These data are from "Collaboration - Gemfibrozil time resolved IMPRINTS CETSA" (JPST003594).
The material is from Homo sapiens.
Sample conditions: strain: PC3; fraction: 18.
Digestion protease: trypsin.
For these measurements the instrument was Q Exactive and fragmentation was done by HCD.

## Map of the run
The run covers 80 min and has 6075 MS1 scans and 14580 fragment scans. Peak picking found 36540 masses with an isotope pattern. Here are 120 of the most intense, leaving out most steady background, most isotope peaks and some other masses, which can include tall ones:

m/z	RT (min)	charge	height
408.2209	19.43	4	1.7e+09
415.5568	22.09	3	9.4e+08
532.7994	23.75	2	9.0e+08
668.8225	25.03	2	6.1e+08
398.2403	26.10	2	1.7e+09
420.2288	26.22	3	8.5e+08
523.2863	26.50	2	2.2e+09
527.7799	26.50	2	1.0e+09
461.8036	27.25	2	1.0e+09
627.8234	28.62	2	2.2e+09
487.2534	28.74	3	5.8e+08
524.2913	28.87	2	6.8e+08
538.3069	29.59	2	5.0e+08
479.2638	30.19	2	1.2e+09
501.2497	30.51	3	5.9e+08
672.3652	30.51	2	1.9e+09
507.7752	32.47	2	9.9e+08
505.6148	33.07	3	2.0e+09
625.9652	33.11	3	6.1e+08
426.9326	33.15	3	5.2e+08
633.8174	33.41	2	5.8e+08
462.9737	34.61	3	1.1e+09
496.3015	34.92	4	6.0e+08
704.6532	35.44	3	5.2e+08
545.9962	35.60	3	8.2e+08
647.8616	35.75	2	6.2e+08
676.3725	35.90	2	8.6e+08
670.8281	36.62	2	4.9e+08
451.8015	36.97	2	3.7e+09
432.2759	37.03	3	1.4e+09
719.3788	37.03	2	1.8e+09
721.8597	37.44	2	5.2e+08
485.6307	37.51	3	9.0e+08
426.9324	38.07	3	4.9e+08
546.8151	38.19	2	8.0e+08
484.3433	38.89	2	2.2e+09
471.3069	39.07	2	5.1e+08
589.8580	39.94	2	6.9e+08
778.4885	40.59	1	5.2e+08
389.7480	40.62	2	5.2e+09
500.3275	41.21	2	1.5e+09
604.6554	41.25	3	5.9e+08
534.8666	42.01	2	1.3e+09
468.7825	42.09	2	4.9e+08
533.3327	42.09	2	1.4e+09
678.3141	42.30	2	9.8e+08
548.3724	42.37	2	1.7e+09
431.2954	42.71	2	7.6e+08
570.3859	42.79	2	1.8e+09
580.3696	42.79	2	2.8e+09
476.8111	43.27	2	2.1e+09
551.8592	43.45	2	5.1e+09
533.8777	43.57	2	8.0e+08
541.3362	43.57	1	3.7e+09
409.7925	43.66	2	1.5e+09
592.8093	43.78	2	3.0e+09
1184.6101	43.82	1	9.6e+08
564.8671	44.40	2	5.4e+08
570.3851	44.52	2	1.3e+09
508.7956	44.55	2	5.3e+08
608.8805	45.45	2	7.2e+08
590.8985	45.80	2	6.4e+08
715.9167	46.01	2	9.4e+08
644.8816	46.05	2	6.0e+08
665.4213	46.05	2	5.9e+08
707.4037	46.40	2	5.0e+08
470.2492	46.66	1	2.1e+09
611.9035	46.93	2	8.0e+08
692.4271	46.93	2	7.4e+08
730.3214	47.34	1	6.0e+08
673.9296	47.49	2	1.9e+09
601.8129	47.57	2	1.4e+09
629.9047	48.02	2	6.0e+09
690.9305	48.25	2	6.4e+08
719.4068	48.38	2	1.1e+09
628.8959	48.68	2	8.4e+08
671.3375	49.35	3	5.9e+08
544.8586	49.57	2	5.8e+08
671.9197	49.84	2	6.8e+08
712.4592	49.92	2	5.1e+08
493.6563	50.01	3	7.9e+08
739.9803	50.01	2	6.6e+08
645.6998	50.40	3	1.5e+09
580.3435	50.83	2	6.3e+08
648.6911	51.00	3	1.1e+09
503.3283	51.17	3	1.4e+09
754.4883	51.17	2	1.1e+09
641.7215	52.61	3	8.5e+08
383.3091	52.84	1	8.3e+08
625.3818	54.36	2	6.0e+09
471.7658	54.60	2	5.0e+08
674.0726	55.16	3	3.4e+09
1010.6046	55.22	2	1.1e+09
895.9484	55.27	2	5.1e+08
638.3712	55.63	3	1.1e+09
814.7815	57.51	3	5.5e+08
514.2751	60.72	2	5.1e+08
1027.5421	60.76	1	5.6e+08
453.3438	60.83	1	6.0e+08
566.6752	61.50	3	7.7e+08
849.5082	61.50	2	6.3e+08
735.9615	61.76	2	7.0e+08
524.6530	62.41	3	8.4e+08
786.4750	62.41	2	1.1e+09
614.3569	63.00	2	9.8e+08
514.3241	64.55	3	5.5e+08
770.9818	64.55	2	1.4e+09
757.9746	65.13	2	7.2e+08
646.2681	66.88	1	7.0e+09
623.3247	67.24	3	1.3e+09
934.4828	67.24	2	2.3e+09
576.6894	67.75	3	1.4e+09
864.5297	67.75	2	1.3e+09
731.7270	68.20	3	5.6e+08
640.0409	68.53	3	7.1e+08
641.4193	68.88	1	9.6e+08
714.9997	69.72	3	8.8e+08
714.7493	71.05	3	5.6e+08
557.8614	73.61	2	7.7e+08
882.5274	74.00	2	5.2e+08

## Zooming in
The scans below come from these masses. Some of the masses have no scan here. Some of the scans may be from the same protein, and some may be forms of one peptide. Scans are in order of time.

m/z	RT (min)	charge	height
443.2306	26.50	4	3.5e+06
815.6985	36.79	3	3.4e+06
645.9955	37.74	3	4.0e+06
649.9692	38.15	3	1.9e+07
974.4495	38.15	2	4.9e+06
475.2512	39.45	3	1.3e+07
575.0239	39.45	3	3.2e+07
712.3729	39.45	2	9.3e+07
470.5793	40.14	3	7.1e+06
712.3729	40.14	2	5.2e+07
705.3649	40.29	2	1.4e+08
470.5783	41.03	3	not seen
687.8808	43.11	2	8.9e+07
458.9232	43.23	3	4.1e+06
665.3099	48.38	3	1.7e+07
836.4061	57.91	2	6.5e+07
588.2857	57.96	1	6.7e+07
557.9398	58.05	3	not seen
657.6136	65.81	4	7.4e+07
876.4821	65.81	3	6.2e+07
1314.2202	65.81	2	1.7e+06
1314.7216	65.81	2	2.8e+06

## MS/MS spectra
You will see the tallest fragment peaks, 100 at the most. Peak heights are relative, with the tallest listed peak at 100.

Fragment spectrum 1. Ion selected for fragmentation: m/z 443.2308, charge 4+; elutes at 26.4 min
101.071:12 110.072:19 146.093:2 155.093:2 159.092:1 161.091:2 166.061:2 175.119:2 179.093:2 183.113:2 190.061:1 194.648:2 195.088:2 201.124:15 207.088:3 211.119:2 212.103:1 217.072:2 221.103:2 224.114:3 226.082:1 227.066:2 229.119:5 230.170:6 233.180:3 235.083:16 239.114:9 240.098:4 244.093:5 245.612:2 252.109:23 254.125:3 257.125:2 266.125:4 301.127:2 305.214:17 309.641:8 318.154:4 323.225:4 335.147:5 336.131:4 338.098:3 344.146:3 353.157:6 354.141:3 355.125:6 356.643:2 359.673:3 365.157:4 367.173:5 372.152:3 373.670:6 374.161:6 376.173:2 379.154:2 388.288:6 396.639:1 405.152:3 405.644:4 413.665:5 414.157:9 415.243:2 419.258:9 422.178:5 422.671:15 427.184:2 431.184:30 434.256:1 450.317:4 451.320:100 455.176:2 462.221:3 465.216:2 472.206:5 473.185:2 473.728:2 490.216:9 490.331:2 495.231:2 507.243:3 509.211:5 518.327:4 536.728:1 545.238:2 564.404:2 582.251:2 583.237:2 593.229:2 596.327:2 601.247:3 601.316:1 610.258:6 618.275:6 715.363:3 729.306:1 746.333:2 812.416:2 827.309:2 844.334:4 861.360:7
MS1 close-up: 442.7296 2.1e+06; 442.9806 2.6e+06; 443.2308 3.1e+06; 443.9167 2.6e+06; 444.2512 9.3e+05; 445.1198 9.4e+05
Candidates: no reliable match

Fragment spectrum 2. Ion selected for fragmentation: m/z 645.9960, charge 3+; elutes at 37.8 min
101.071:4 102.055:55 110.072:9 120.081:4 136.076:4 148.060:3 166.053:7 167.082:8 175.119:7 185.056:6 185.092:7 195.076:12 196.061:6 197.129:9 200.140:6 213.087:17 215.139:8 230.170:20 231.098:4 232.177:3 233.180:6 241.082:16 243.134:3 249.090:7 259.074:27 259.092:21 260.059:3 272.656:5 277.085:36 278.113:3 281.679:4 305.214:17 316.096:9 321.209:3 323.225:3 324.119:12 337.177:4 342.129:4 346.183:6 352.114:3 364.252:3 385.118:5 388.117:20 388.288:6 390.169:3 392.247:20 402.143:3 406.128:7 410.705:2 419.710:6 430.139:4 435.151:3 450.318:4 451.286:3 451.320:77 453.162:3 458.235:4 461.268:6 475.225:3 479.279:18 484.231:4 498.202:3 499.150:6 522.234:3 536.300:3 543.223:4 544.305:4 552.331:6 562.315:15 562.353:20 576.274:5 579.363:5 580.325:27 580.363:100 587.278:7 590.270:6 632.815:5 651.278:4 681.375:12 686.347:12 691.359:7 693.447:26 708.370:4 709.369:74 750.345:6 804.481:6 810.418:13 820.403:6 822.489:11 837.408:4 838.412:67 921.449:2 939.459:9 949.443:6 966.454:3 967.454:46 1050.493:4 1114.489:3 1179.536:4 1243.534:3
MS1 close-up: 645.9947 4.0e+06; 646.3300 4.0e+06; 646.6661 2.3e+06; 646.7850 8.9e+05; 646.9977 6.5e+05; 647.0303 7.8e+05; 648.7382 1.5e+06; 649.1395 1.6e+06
Candidates: {"(+304.21)-SSTEEEM(+15.99)EIEK(+304.21)": 0.99}
Labelled peaks:
- 102.06: imm(E)
- 213.09: int TE-H2O
- 215.14: int EI-CO
- 231.10: int TE
- 241.08: int EE-H2O
- 243.13: int EI
- 249.09: int EM(+15.99)-CO
- 259.07: int EM(+15.99)-H2O
- 259.09: int EE
- 277.09: int EM(+15.99)
- 281.68: y2-H2O 2+
- 305.21: whole tag
- 364.25: a1
- 388.12: int EEM(+15.99)-H2O
- 390.17: int M(+15.99)EI
- 392.25: b1
- 406.13: int EEM(+15.99)
- 451.29: a2
- 451.32: y1
- 461.27: b2-H2O
- 479.28: b2
- 552.33: a3
- 562.32: b3-H2O
- 562.35: y2-H2O
- 580.33: b3
- 580.36: y2
- 681.38: a4
- 691.36: b4-H2O
- 693.45: y3
- 709.37: b4
- 804.48: y4-H2O
- 810.42: a5
- 820.40: b5-H2O
- 822.49: y4
- 838.41: b5
- 939.46: a6
- 949.44: b6-H2O
- 967.45: b6
- 1050.49: b7-CH4SO
- 1114.49: b7
- 1179.54: b8-CH4SO
- 1243.53: b8

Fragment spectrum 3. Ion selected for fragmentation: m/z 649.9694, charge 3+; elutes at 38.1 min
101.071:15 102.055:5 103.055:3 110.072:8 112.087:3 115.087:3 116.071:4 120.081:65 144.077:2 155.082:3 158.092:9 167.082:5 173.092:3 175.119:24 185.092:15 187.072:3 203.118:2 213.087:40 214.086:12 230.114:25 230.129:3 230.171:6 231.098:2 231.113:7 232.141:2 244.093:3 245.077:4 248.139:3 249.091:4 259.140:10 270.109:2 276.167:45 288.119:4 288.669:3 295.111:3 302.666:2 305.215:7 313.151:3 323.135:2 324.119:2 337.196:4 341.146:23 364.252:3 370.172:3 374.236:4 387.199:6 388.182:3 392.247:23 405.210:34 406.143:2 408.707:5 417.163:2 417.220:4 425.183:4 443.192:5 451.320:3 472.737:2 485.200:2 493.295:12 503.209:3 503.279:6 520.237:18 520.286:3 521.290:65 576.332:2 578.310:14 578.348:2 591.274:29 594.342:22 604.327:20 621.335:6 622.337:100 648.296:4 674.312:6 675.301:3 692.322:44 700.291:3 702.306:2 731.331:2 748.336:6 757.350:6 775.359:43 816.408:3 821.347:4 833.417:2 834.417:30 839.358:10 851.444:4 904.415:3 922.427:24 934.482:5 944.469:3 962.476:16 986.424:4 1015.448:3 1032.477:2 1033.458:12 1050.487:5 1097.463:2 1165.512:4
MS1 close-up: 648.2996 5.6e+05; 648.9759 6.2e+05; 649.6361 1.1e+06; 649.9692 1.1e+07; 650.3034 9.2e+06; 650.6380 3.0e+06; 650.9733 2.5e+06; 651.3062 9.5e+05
Candidates: {"(+304.21)-SETPDQFM(+15.99)TADETR": 0.99}
Labelled peaks:
- 101.07: imm(Q)
- 102.06: imm(E)
- 112.09: imm(R-NH3)
- 120.08: imm(F)
- 155.08: int TA-H2O
- 158.09: y1-NH3
- 173.09: int TA
- 175.12: y1
- 185.09: int PD-CO
- 187.07: int AD
- 213.09: int PD
- 231.10: int ET
- 244.09: int DQ
- 245.08: int DE
- 249.09: int M(+15.99)T
- 259.14: y2-NH3
- 270.11: int TAD-H2O
- 276.17: y2
- 288.12: int TAD
- 295.11: int FM(+15.99)
- 305.22: whole tag
- 341.15: int PDQ
- 364.25: a1
- 387.20: y3-H2O
- 388.18: y3-NH3
- 392.25: b1
- 405.21: y3
- 417.16: int TADE
- 485.20: y8-NH3 2+
- 493.30: a2
- 503.21: y4-NH3
- 503.28: b2-H2O
- 520.24: y4
- 521.29: b2
- 591.27: y5
- 594.34: a3
- 604.33: b3-H2O
- 622.34: b3
- 674.31: y6-H2O
- 675.30: y6-NH3
- 692.32: y6
- 775.36: y7-CH4SO
- 816.41: b5-H2O
- 821.35: y7-H2O
- 834.42: b5
- 839.36: y7
- 922.43: y8-CH4SO
- 934.48: a6
- 944.47: b6-H2O
- 962.48: b6
- 986.42: y8
- 1050.49: y9-CH4SO
- 1097.46: y9-NH3
- 1165.51: y10-CH4SO

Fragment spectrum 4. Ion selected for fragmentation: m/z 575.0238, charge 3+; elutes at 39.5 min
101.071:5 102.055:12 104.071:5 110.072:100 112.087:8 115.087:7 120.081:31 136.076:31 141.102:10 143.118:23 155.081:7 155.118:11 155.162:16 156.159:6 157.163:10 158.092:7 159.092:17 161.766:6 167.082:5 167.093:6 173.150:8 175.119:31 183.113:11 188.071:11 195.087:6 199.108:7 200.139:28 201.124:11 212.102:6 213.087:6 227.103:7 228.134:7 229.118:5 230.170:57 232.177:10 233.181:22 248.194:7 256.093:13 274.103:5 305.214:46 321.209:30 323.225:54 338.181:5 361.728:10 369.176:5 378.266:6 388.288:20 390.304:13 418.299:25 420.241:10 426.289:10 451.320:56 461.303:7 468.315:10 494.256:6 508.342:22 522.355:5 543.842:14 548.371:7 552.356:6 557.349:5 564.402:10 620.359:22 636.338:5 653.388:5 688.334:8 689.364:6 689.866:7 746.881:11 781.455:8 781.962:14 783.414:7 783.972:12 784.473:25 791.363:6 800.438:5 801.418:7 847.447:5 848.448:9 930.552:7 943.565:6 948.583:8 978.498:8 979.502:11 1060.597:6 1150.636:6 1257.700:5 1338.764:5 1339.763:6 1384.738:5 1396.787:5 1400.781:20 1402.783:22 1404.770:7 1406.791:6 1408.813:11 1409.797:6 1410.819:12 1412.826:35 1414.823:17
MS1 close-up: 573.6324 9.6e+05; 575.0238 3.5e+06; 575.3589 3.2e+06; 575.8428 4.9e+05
Candidates: {"(+304.21)-LSDYK(+304.21)GK(+304.21)": 0.60, "another sequence or form": 0.40}
Labelled peaks:
- 136.08: imm(Y)
- 305.21: whole tag
- 390.30: a1
- 418.30: b1
- 451.32: y1
- 508.34: y2
- 543.84: y4-NH3 2+
- 552.36: y4 2+
- 620.36: b3
- 653.39: y6 2+
- 783.41: b4

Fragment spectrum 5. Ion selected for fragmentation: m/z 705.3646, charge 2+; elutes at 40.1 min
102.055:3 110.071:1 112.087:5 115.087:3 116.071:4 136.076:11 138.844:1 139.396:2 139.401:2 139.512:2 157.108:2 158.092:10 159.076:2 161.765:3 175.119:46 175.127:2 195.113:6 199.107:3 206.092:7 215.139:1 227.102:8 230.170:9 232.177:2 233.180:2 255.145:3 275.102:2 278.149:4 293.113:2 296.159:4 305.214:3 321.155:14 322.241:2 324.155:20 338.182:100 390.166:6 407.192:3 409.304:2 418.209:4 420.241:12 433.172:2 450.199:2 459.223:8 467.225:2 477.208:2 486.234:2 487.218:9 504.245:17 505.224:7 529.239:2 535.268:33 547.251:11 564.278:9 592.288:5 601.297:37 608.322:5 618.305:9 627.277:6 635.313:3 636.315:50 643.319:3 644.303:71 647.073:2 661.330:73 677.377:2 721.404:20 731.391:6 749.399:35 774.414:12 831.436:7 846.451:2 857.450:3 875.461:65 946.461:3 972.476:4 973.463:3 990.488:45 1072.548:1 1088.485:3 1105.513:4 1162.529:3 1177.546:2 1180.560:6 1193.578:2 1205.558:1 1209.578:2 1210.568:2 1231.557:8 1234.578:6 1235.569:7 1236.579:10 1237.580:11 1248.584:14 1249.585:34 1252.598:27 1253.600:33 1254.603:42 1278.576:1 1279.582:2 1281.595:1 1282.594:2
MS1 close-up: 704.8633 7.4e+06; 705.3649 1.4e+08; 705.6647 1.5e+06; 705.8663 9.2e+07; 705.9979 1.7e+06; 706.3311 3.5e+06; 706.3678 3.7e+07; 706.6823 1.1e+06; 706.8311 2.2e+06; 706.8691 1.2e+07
Candidates: {"(+304.21)-DDTIPPEYR": 0.99}
Labelled peaks:
- 102.06: imm(E)
- 112.09: imm(R-NH3)
- 136.08: imm(Y)
- 157.11: y1-H2O
- 158.09: y1-NH3
- 175.12: y1
- 195.11: int PP
- 199.11: int PE-CO
- 215.14: int TI
- 227.10: int PE
- 275.10: int EY-H2O
- 293.11: int EY
- 305.21: whole tag
- 321.16: y2-NH3
- 324.16: int PPE
- 338.18: y2
- 390.17: int PEY
- 420.24: b1
- 450.20: y3-NH3
- 467.23: y3
- 487.22: int PPEY
- 535.27: b2
- 547.25: y4-NH3
- 564.28: y4
- 608.32: a3
- 618.31: b3-H2O
- 636.32: b3
- 643.32: y5-H2O
- 644.30: y5-NH3
- 661.33: y5
- 721.40: a4
- 731.39: b4-H2O
- 749.40: b4
- 774.41: y6
- 846.45: b5
- 857.45: y7-H2O
- 875.46: y7
- 972.48: y8-H2O
- 973.46: y8-NH3
- 990.49: y8
- 1072.55: b7

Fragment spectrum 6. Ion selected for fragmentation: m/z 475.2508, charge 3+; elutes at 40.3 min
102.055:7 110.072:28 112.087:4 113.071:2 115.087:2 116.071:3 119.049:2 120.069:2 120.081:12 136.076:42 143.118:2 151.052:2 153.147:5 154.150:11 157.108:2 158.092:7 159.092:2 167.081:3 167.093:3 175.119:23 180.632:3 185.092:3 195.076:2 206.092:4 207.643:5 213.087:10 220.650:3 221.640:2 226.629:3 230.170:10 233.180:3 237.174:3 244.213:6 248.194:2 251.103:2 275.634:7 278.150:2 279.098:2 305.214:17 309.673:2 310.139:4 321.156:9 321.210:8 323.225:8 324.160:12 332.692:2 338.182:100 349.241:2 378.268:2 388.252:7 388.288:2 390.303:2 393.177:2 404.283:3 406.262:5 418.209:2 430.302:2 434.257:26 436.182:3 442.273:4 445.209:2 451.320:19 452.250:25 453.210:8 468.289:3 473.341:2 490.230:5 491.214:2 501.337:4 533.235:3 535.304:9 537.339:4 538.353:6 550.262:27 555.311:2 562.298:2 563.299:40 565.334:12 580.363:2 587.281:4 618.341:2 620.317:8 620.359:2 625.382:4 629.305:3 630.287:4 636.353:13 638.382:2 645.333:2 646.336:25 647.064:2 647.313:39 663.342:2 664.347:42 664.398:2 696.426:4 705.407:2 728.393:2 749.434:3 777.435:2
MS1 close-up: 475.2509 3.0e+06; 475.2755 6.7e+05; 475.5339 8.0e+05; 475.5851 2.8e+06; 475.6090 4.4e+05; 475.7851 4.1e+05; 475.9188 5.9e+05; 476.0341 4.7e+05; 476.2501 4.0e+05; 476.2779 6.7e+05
Candidates: {"(+304.21)-EETIPPDYR": 0.99}
Labelled peaks:
- 102.06: imm(E)
- 112.09: imm(R-NH3)
- 136.08: imm(Y)
- 157.11: y1-H2O
- 158.09: y1-NH3
- 175.12: y1
- 185.09: int PD-CO
- 213.09: int PD
- 251.10: int DY-CO
- 275.63: y4 2+
- 279.10: int DY
- 305.21: whole tag
- 310.14: int PPD
- 321.16: y2-NH3
- 324.16: y5 2+
- 338.18: y2
- 406.26: a1
- 434.26: b1
- 436.18: y3-NH3
- 453.21: y3
- 533.24: y4-NH3
- 535.30: a2
- 550.26: y4
- 563.30: b2
- 629.31: y5-H2O
- 630.29: y5-NH3
- 636.35: a3
- 646.34: b3-H2O
- 647.31: y5
- 664.35: b3
- 749.43: a4
- 777.44: b4

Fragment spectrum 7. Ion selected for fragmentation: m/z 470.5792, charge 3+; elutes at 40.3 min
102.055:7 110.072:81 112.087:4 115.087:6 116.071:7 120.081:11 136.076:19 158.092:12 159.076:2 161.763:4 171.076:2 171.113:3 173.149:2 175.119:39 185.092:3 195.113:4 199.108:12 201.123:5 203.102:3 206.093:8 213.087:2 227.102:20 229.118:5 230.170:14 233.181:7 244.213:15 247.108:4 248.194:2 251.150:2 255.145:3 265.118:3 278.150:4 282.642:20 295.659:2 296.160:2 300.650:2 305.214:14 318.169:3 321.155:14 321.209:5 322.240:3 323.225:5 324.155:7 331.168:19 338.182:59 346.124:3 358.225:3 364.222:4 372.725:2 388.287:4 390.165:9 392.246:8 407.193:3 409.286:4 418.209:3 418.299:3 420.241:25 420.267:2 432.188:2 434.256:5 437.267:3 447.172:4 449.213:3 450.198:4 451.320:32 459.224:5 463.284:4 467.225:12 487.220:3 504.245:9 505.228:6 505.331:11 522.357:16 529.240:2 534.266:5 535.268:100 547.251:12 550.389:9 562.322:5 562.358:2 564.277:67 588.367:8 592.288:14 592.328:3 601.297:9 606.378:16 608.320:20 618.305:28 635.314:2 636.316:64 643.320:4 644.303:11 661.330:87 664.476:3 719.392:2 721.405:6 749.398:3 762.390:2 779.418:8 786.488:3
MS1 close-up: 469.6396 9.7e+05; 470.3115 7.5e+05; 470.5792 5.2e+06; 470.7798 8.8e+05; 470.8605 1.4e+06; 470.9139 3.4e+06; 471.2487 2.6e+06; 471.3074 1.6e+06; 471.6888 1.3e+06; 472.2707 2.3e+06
The same neutral mass as scan 5, in a different charge state and at about the same time. The peaks in common include scan 5's b2, b3, b4, y1, y2, y3, y4 and y5.
Candidates: {"(+304.21)-DDTIPPEYR": 0.99}
Labelled peaks:
- 102.06: imm(E)
- 112.09: imm(R-NH3)
- 136.08: imm(Y)
- 158.09: y1-NH3
- 175.12: y1
- 195.11: int PP
- 199.11: int PE-CO
- 227.10: int PE
- 282.64: y4 2+
- 305.21: whole tag
- 321.16: y2-NH3
- 324.16: int PPE
- 331.17: y5 2+
- 338.18: y2
- 390.17: int PEY
- 392.25: a1
- 420.24: b1
- 449.21: y3-H2O
- 450.20: y3-NH3
- 467.23: y3
- 487.22: int PPEY
- 535.27: b2
- 547.25: y4-NH3
- 564.28: y4
- 608.32: a3
- 618.31: b3-H2O
- 636.32: b3
- 643.32: y5-H2O
- 644.30: y5-NH3
- 661.33: y5
- 721.41: a4
- 749.40: b4

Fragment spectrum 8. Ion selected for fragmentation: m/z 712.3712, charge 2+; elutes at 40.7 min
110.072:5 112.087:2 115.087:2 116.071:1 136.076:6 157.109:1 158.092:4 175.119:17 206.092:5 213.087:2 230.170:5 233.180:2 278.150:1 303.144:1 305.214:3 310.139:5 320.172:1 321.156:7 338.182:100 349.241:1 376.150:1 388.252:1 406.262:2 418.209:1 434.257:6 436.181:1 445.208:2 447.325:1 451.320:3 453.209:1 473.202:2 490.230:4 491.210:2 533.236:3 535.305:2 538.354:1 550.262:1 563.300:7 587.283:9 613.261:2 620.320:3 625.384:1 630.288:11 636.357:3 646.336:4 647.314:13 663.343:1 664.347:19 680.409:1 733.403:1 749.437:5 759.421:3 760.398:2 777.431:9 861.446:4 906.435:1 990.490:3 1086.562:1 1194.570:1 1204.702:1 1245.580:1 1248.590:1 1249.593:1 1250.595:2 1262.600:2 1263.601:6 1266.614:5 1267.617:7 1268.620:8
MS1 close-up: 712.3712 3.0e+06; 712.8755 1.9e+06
Same neutral mass as scan 6, at another charge and at about the same time. The peaks in common include that scan's b2, b3, b4, y1, y2, y3, y4 and y5.
Candidates: {"(+304.21)-EETIPPDYR": 0.99}
Labelled peaks:
- 112.09: imm(R-NH3)
- 136.08: imm(Y)
- 157.11: y1-H2O
- 158.09: y1-NH3
- 175.12: y1
- 213.09: int PD
- 305.21: whole tag
- 310.14: int PPD
- 320.17: y2-H2O
- 321.16: y2-NH3
- 338.18: y2
- 376.15: int PDY
- 406.26: a1
- 434.26: b1
- 436.18: y3-NH3
- 453.21: y3
- 473.20: int PPDY
- 533.24: y4-NH3
- 535.31: a2
- 550.26: y4
- 563.30: b2
- 630.29: y5-NH3
- 636.36: a3
- 646.34: b3-H2O
- 647.31: y5
- 664.35: b3
- 749.44: a4
- 759.42: b4-H2O
- 760.40: y6
- 777.43: b4
- 861.45: y7
- 990.49: y8
- 1086.56: b7

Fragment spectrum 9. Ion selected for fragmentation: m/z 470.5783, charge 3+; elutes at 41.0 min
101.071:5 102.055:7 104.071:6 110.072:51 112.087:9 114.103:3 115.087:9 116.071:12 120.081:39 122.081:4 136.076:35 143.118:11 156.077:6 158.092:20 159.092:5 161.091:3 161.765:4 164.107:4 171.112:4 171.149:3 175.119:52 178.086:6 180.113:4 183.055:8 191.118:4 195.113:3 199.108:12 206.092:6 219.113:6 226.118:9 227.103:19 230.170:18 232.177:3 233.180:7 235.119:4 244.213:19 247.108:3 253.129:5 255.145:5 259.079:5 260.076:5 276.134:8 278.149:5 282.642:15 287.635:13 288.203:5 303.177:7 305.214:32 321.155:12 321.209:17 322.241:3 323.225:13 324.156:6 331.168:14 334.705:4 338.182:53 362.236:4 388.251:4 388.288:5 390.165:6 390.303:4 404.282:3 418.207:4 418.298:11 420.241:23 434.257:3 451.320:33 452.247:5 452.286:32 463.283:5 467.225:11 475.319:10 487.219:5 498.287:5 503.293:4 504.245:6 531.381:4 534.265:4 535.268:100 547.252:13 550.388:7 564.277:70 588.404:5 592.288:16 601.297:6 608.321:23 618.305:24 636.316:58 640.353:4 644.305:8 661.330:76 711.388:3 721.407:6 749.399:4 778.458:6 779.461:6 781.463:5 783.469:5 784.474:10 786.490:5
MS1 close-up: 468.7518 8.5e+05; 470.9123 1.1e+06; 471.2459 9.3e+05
The same neutral mass as scan 5, in a different charge state. The peaks in common include that scan's b2, b3, b4, y1, y2, y3, y4 and y5.
Candidates: {"(+304.21)-DDTIPPEYR": 0.99}
Labelled peaks:
- 102.06: imm(E)
- 112.09: imm(R-NH3)
- 136.08: imm(Y)
- 158.09: y1-NH3
- 175.12: y1
- 195.11: int PP
- 199.11: int PE-CO
- 227.10: int PE
- 282.64: y4 2+
- 305.21: whole tag
- 321.16: y2-NH3
- 324.16: int PPE
- 331.17: y5 2+
- 338.18: y2
- 390.17: int PEY
- 420.24: b1
- 467.23: y3
- 487.22: int PPEY
- 535.27: b2
- 547.25: y4-NH3
- 564.28: y4
- 608.32: a3
- 618.31: b3-H2O
- 636.32: b3
- 644.31: y5-NH3
- 661.33: y5
- 721.41: a4
- 749.40: b4

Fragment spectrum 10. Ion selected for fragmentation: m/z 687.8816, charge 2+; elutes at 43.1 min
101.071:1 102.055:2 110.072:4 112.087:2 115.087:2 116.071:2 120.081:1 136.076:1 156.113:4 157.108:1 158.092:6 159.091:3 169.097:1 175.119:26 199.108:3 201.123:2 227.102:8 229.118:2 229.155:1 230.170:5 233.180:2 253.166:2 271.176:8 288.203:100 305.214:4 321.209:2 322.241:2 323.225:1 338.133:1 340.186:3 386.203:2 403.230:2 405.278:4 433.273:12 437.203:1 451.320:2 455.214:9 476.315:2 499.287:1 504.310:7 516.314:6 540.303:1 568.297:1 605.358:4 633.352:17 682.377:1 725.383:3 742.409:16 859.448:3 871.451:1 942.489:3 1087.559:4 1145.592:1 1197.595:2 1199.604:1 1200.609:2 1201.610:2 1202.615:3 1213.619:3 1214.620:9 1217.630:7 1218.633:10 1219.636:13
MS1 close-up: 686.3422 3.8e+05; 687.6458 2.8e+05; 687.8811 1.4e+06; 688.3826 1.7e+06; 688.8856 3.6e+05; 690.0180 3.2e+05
Candidates: {"(+304.21)-QAEPELDLR": 0.99}
Labelled peaks:
- 101.07: imm(Q)
- 102.06: imm(E)
- 112.09: imm(R-NH3)
- 157.11: y1-H2O
- 158.09: y1-NH3
- 175.12: y1
- 199.11: int EP-CO
- 201.12: int LD-CO
- 227.10: int EP
- 229.12: int LD
- 271.18: y2-NH3
- 288.20: y2
- 305.21: whole tag
- 340.19: int PEL
- 386.20: y3-NH3
- 403.23: y3
- 405.28: a1
- 433.27: b1
- 455.21: int PELD
- 476.32: a2
- 499.29: y4-NH3
- 504.31: b2
- 516.31: y4
- 568.30: int PELDL
- 605.36: a3
- 633.35: b3
- 725.38: y6-NH3
- 742.41: y6
- 859.45: b5
- 871.45: y7
- 942.49: y8
- 1087.56: b7

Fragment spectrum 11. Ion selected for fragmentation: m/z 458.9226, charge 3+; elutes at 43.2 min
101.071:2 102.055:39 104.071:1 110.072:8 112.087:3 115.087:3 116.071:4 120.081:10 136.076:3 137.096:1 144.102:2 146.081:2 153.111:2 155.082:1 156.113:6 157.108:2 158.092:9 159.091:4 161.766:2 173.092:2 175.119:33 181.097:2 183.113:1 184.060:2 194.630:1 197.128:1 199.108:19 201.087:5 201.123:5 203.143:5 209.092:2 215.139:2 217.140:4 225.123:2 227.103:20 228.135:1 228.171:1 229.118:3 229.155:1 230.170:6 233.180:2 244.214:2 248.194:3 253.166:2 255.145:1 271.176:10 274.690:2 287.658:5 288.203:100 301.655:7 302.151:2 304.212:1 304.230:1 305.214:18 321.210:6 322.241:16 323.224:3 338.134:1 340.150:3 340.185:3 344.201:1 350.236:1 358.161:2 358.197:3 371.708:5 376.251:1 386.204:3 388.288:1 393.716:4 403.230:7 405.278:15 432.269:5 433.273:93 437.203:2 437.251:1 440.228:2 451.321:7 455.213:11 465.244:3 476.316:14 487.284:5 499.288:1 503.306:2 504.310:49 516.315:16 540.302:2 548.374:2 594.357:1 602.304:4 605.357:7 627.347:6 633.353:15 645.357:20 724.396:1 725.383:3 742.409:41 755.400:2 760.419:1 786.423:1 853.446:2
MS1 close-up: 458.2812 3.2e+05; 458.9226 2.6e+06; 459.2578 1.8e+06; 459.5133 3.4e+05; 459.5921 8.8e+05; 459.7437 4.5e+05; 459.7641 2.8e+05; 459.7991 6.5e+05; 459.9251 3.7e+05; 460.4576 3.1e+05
Same neutral mass as scan 10, at another charge and at about the same time. Recurring here: scan 10's b1, b2, b3, y1, y2, y3, y4 and y6.
Candidates: {"(+304.21)-QAEPELDLR": 0.99}
Labelled peaks:
- 101.07: imm(Q)
- 102.06: imm(E)
- 112.09: imm(R-NH3)
- 157.11: y1-H2O
- 158.09: y1-NH3
- 173.09: int AE-CO
- 175.12: y1
- 199.11: int EP-CO
- 201.09: int AE
- 201.12: int LD-CO
- 209.09: int EP-H2O
- 227.10: int EP
- 229.12: int LD
- 271.18: y2-NH3
- 288.20: y2
- 305.21: whole tag
- 340.15: int ELD-H2O
- 340.19: int PEL
- 358.16: int ELD
- 371.71: y6 2+
- 386.20: y3-NH3
- 403.23: y3
- 405.28: a1
- 433.27: b1
- 455.21: int PELD
- 476.32: a2
- 487.28: b2-NH3
- 499.29: y4-NH3
- 504.31: b2
- 516.32: y4
- 605.36: a3
- 627.35: y5-H2O
- 633.35: b3
- 645.36: y5
- 724.40: y6-H2O
- 725.38: y6-NH3
- 742.41: y6
- 853.45: y7-H2O

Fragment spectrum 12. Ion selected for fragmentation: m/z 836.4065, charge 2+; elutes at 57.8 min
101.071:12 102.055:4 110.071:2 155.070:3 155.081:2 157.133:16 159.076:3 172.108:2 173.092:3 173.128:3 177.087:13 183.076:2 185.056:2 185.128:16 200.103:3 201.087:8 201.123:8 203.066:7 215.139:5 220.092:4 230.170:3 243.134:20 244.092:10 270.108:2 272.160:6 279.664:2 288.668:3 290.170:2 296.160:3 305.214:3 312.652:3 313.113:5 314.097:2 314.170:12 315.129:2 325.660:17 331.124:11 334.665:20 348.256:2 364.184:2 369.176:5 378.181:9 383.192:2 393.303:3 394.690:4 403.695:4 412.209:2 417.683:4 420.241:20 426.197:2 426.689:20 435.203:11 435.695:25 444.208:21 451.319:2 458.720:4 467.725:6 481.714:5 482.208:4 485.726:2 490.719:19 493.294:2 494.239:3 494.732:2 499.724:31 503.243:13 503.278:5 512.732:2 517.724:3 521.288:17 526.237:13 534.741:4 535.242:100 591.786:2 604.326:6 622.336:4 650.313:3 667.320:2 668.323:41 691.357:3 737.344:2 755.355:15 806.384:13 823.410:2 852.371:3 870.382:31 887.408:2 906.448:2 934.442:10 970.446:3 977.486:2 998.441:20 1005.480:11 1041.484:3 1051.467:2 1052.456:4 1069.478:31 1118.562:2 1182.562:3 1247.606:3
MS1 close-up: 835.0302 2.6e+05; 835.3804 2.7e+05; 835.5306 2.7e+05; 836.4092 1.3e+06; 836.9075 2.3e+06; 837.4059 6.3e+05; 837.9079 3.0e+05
Candidates: {"(+304.21)-DTM(+15.99)SDQALEALSA": 0.99}
Labelled peaks:
- 101.07: imm(Q)
- 102.06: imm(E)
- 159.08: y2-H2O
- 177.09: y2
- 272.16: y3-H2O
- 290.17: y3
- 296.16: int ALE-H2O
- 305.21: whole tag
- 313.11: int SDQ-H2O
- 314.17: int ALE
- 315.13: int DQA
- 331.12: int SDQ
- 420.24: b1
- 493.29: a2
- 503.28: b2-H2O
- 521.29: b2
- 604.33: b3-CH4SO
- 650.31: b3-H2O
- 668.32: b3
- 691.36: b4-CH4SO
- 737.34: b4-H2O
- 755.36: b4
- 806.38: b5-CH4SO
- 852.37: b5-H2O
- 870.38: b5
- 934.44: b6-CH4SO
- 970.45: a6
- 998.44: b6
- 1005.48: b7-CH4SO
- 1041.48: a7
- 1051.47: b7-H2O
- 1052.46: b7-NH3
- 1069.48: b7
- 1118.56: b8-CH4SO
- 1182.56: b8
- 1247.61: b9-CH4SO

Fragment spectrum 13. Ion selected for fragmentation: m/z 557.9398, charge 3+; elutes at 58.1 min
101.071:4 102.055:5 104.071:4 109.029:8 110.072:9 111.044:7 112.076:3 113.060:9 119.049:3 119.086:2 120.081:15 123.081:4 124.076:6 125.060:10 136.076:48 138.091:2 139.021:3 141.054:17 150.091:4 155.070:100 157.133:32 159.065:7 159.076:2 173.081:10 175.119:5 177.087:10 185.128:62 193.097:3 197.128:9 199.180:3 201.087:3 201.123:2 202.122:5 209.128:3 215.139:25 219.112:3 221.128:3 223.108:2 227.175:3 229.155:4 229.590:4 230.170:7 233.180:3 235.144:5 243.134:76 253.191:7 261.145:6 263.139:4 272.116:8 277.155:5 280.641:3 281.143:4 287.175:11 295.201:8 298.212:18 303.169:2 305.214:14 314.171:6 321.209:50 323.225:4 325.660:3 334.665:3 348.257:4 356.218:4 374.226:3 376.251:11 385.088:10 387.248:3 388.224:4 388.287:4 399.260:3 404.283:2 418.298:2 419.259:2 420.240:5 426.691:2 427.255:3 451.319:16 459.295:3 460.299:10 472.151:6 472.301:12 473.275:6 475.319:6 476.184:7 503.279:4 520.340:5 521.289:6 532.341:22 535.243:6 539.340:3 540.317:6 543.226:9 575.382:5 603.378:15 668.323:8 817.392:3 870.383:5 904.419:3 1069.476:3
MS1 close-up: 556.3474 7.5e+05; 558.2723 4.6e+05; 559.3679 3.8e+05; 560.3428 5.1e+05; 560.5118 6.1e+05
The same neutral mass as scan 12, at another charge and at about the same time. The peaks in common include that scan's b1, b2, b3, b5, b7 and y2.
Candidates: {"(+304.21)-DTM(+15.99)SDQALEALSA": 0.65, "another sequence or form": 0.35}
Labelled peaks:
- 101.07: imm(Q)
- 102.06: imm(E)
- 159.08: y2-H2O
- 177.09: y2
- 305.21: whole tag
- 420.24: b1
- 503.28: b2-H2O
- 521.29: b2
- 668.32: b3
- 870.38: b5
- 1069.48: b7

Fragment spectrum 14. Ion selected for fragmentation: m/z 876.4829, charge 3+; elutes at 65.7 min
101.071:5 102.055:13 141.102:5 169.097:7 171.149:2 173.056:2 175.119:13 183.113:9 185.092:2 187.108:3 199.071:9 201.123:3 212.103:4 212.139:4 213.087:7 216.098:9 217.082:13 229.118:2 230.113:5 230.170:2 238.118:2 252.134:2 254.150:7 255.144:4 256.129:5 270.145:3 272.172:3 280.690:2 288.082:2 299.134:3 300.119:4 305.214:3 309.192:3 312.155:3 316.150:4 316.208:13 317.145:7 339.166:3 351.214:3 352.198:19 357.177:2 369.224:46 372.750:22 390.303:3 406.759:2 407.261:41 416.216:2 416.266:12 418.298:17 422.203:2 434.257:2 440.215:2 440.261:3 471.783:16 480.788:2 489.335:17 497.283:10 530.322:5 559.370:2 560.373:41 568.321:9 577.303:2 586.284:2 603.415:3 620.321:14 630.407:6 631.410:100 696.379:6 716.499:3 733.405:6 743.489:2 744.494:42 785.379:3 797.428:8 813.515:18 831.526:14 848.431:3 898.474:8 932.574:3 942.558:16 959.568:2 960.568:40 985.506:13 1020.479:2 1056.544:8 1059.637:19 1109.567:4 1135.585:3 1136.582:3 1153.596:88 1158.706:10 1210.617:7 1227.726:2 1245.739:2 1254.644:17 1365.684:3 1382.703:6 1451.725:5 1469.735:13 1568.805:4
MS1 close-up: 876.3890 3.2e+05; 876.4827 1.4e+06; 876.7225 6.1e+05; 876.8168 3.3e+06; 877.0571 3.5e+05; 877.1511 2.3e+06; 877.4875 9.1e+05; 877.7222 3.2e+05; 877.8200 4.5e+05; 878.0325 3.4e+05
Candidates: {"(+304.21)-LAAAISEVVSQTPASTTQAGAPPR": 0.99}
Labelled peaks:
- 101.07: imm(Q)
- 102.06: imm(E)
- 141.10: int PA-CO
- 169.10: int PA
- 175.12: y1
- 183.11: int IS-H2O
- 187.11: int VS
- 199.07: int SE-H2O
- 201.12: int IS
- 212.10: int QT-H2O
- 216.10: int SQ
- 217.08: int SE
- 229.12: int EV
- 230.11: int QT
- 238.12: int PAS-H2O
- 252.13: int TPA-H2O
- 255.14: y2-NH3
- 256.13: int PAS
- 270.15: int TPA
- 272.17: y2
- 299.13: int SQT-H2O
- 305.21: whole tag
- 316.15: int SEV
- 317.15: int SQT
- 351.21: y3-H2O
- 352.20: y3-NH3
- 357.18: int TPAS
- 369.22: y3
- 390.30: a1
- 416.22: int VSQT
- 418.30: b1
- 440.26: y4
- 489.34: b2
- 497.28: y5
- 560.37: b3
- 568.32: y6
- 577.30: y12 2+
- 586.28: int PASTTQ
- 603.42: a4
- 631.41: b4
- 696.38: y7
- 716.50: a5
- 744.49: b5
- 797.43: y8
- 813.52: b6-H2O
- 831.53: b6
- 898.47: y9
- 932.57: a7
- 942.56: b7-H2O
- 960.57: b7
- 985.51: y10
- 1056.54: y11
- 1059.64: b8
- 1135.59: y12-H2O
- 1136.58: y12-H2O isotope
- 1153.60: y12
- 1158.71: b9
- 1227.73: b10-H2O
- 1245.74: b10
- 1254.64: y13
- 1365.68: y14-NH3
- 1382.70: y14
- 1451.73: y15-H2O
- 1469.74: y15
- 1568.81: y16

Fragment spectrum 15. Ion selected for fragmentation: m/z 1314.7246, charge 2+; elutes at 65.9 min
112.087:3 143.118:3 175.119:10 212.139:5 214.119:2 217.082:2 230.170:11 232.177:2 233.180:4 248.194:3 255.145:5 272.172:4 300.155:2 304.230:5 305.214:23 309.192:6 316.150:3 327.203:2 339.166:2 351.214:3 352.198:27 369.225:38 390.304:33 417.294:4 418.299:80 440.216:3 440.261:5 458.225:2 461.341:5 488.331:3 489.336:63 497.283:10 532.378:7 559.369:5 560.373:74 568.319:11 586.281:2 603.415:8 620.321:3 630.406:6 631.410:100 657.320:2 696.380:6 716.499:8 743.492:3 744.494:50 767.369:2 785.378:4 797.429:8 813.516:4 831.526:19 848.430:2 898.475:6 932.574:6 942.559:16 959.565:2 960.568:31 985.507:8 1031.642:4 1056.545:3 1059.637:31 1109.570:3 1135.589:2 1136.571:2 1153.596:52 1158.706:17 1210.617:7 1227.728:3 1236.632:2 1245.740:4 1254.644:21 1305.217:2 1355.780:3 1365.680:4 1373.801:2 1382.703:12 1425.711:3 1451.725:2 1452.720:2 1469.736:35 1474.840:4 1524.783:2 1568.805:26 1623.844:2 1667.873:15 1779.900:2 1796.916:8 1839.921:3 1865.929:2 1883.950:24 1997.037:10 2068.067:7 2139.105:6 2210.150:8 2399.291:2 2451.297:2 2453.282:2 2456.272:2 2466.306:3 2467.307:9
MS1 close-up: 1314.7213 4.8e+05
Candidates: {"(+304.21)-LAAAISEVVSQTPASTTQAGAPPR selected as M+1": 0.99}
Labelled peaks:
- 112.09: imm(R-NH3)
- 175.12: y1
- 214.12: int AAA
- 217.08: int SE
- 255.15: y2-NH3
- 272.17: y2
- 305.21: whole tag
- 316.15: int SEV
- 327.20: int AAAI
- 351.21: y3-H2O
- 352.20: y3-NH3
- 369.23: y3
- 390.30: a1
- 418.30: b1
- 440.26: y4
- 458.23: int PASTT
- 461.34: a2
- 489.34: b2
- 497.28: y5
- 532.38: a3
- 560.37: b3
- 568.32: y6
- 586.28: int PASTTQ
- 603.42: a4
- 631.41: b4
- 696.38: y7
- 716.50: a5
- 744.49: b5
- 797.43: y8
- 813.52: b6-H2O
- 831.53: b6
- 898.48: y9
- 932.57: a7
- 942.56: b7-H2O
- 960.57: b7
- 985.51: y10
- 1031.64: a8
- 1056.55: y11
- 1059.64: b8
- 1135.59: y12-H2O
- 1136.57: y12-NH3
- 1153.60: y12
- 1158.71: b9
- 1227.73: b10-H2O
- 1236.63: y13-H2O
- 1245.74: b10
- 1254.64: y13
- 1305.22: prec-H2O 2+
- 1355.78: b11-H2O
- 1365.68: y14-NH3
- 1373.80: b11
- 1382.70: y14
- 1451.73: y15-H2O
- 1452.72: y15-NH3
- 1469.74: y15
- 1474.84: b12
- 1568.81: y16
- 1667.87: y17
- 1779.90: y18-NH3
- 1796.92: y18
- 1865.93: y19-H2O
- 1883.95: y19
- 1997.04: y20
- 2068.07: y21
- 2139.11: y22
- 2210.15: y23

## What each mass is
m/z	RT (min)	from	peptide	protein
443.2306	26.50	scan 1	unlabelled	-
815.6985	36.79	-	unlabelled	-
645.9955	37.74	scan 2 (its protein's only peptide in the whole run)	(+304.21)-SSTEEEM(+15.99)EIEK(+304.21)	GOLGB1 (rests on one peptide)
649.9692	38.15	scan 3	(+304.21)-SETPDQFM(+15.99)TADETR	CD44
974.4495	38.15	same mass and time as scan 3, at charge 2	(+304.21)-SETPDQFM(+15.99)TADETR	CD44
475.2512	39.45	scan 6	(+304.21)-EETIPPDYR	CAST
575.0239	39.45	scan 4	(+304.21)-LSDYK(+304.21)GK(+304.21) (uncertain)	PRDX1 (or a close relative), if the peptide is right
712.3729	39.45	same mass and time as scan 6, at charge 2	(+304.21)-EETIPPDYR	CAST
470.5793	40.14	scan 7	(+304.21)-DDTIPPEYR	CAST
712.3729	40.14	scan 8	(+304.21)-EETIPPDYR	CAST
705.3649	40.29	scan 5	(+304.21)-DDTIPPEYR	CAST
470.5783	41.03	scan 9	(+304.21)-DDTIPPEYR	CAST
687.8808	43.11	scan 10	(+304.21)-QAEPELDLR	CAST
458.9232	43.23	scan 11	(+304.21)-QAEPELDLR	CAST
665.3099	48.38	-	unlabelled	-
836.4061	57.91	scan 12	(+304.21)-DTM(+15.99)SDQALEALSA	CAST
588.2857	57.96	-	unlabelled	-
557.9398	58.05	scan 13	(+304.21)-DTM(+15.99)SDQALEALSA (uncertain)	CAST, if the peptide is right
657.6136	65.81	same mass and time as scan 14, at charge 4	(+304.21)-LAAAISEVVSQTPASTTQAGAPPR	CAST
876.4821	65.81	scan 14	(+304.21)-LAAAISEVVSQTPASTTQAGAPPR	CAST
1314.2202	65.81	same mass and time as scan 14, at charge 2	(+304.21)-LAAAISEVVSQTPASTTQAGAPPR	CAST
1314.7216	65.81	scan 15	(+304.21)-LAAAISEVVSQTPASTTQAGAPPR selected as M+1	CAST

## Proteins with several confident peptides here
- Scans 5, 6, 7, 8, 9, 10, 11, 12, 14 and 15: 5 peptides of Calpastatin (CAST, P20810). These scans cover residues 284-296, 302-310, 474-482, 535-558 and 611-619 of its 708 residues. Scan 13 may belong here too.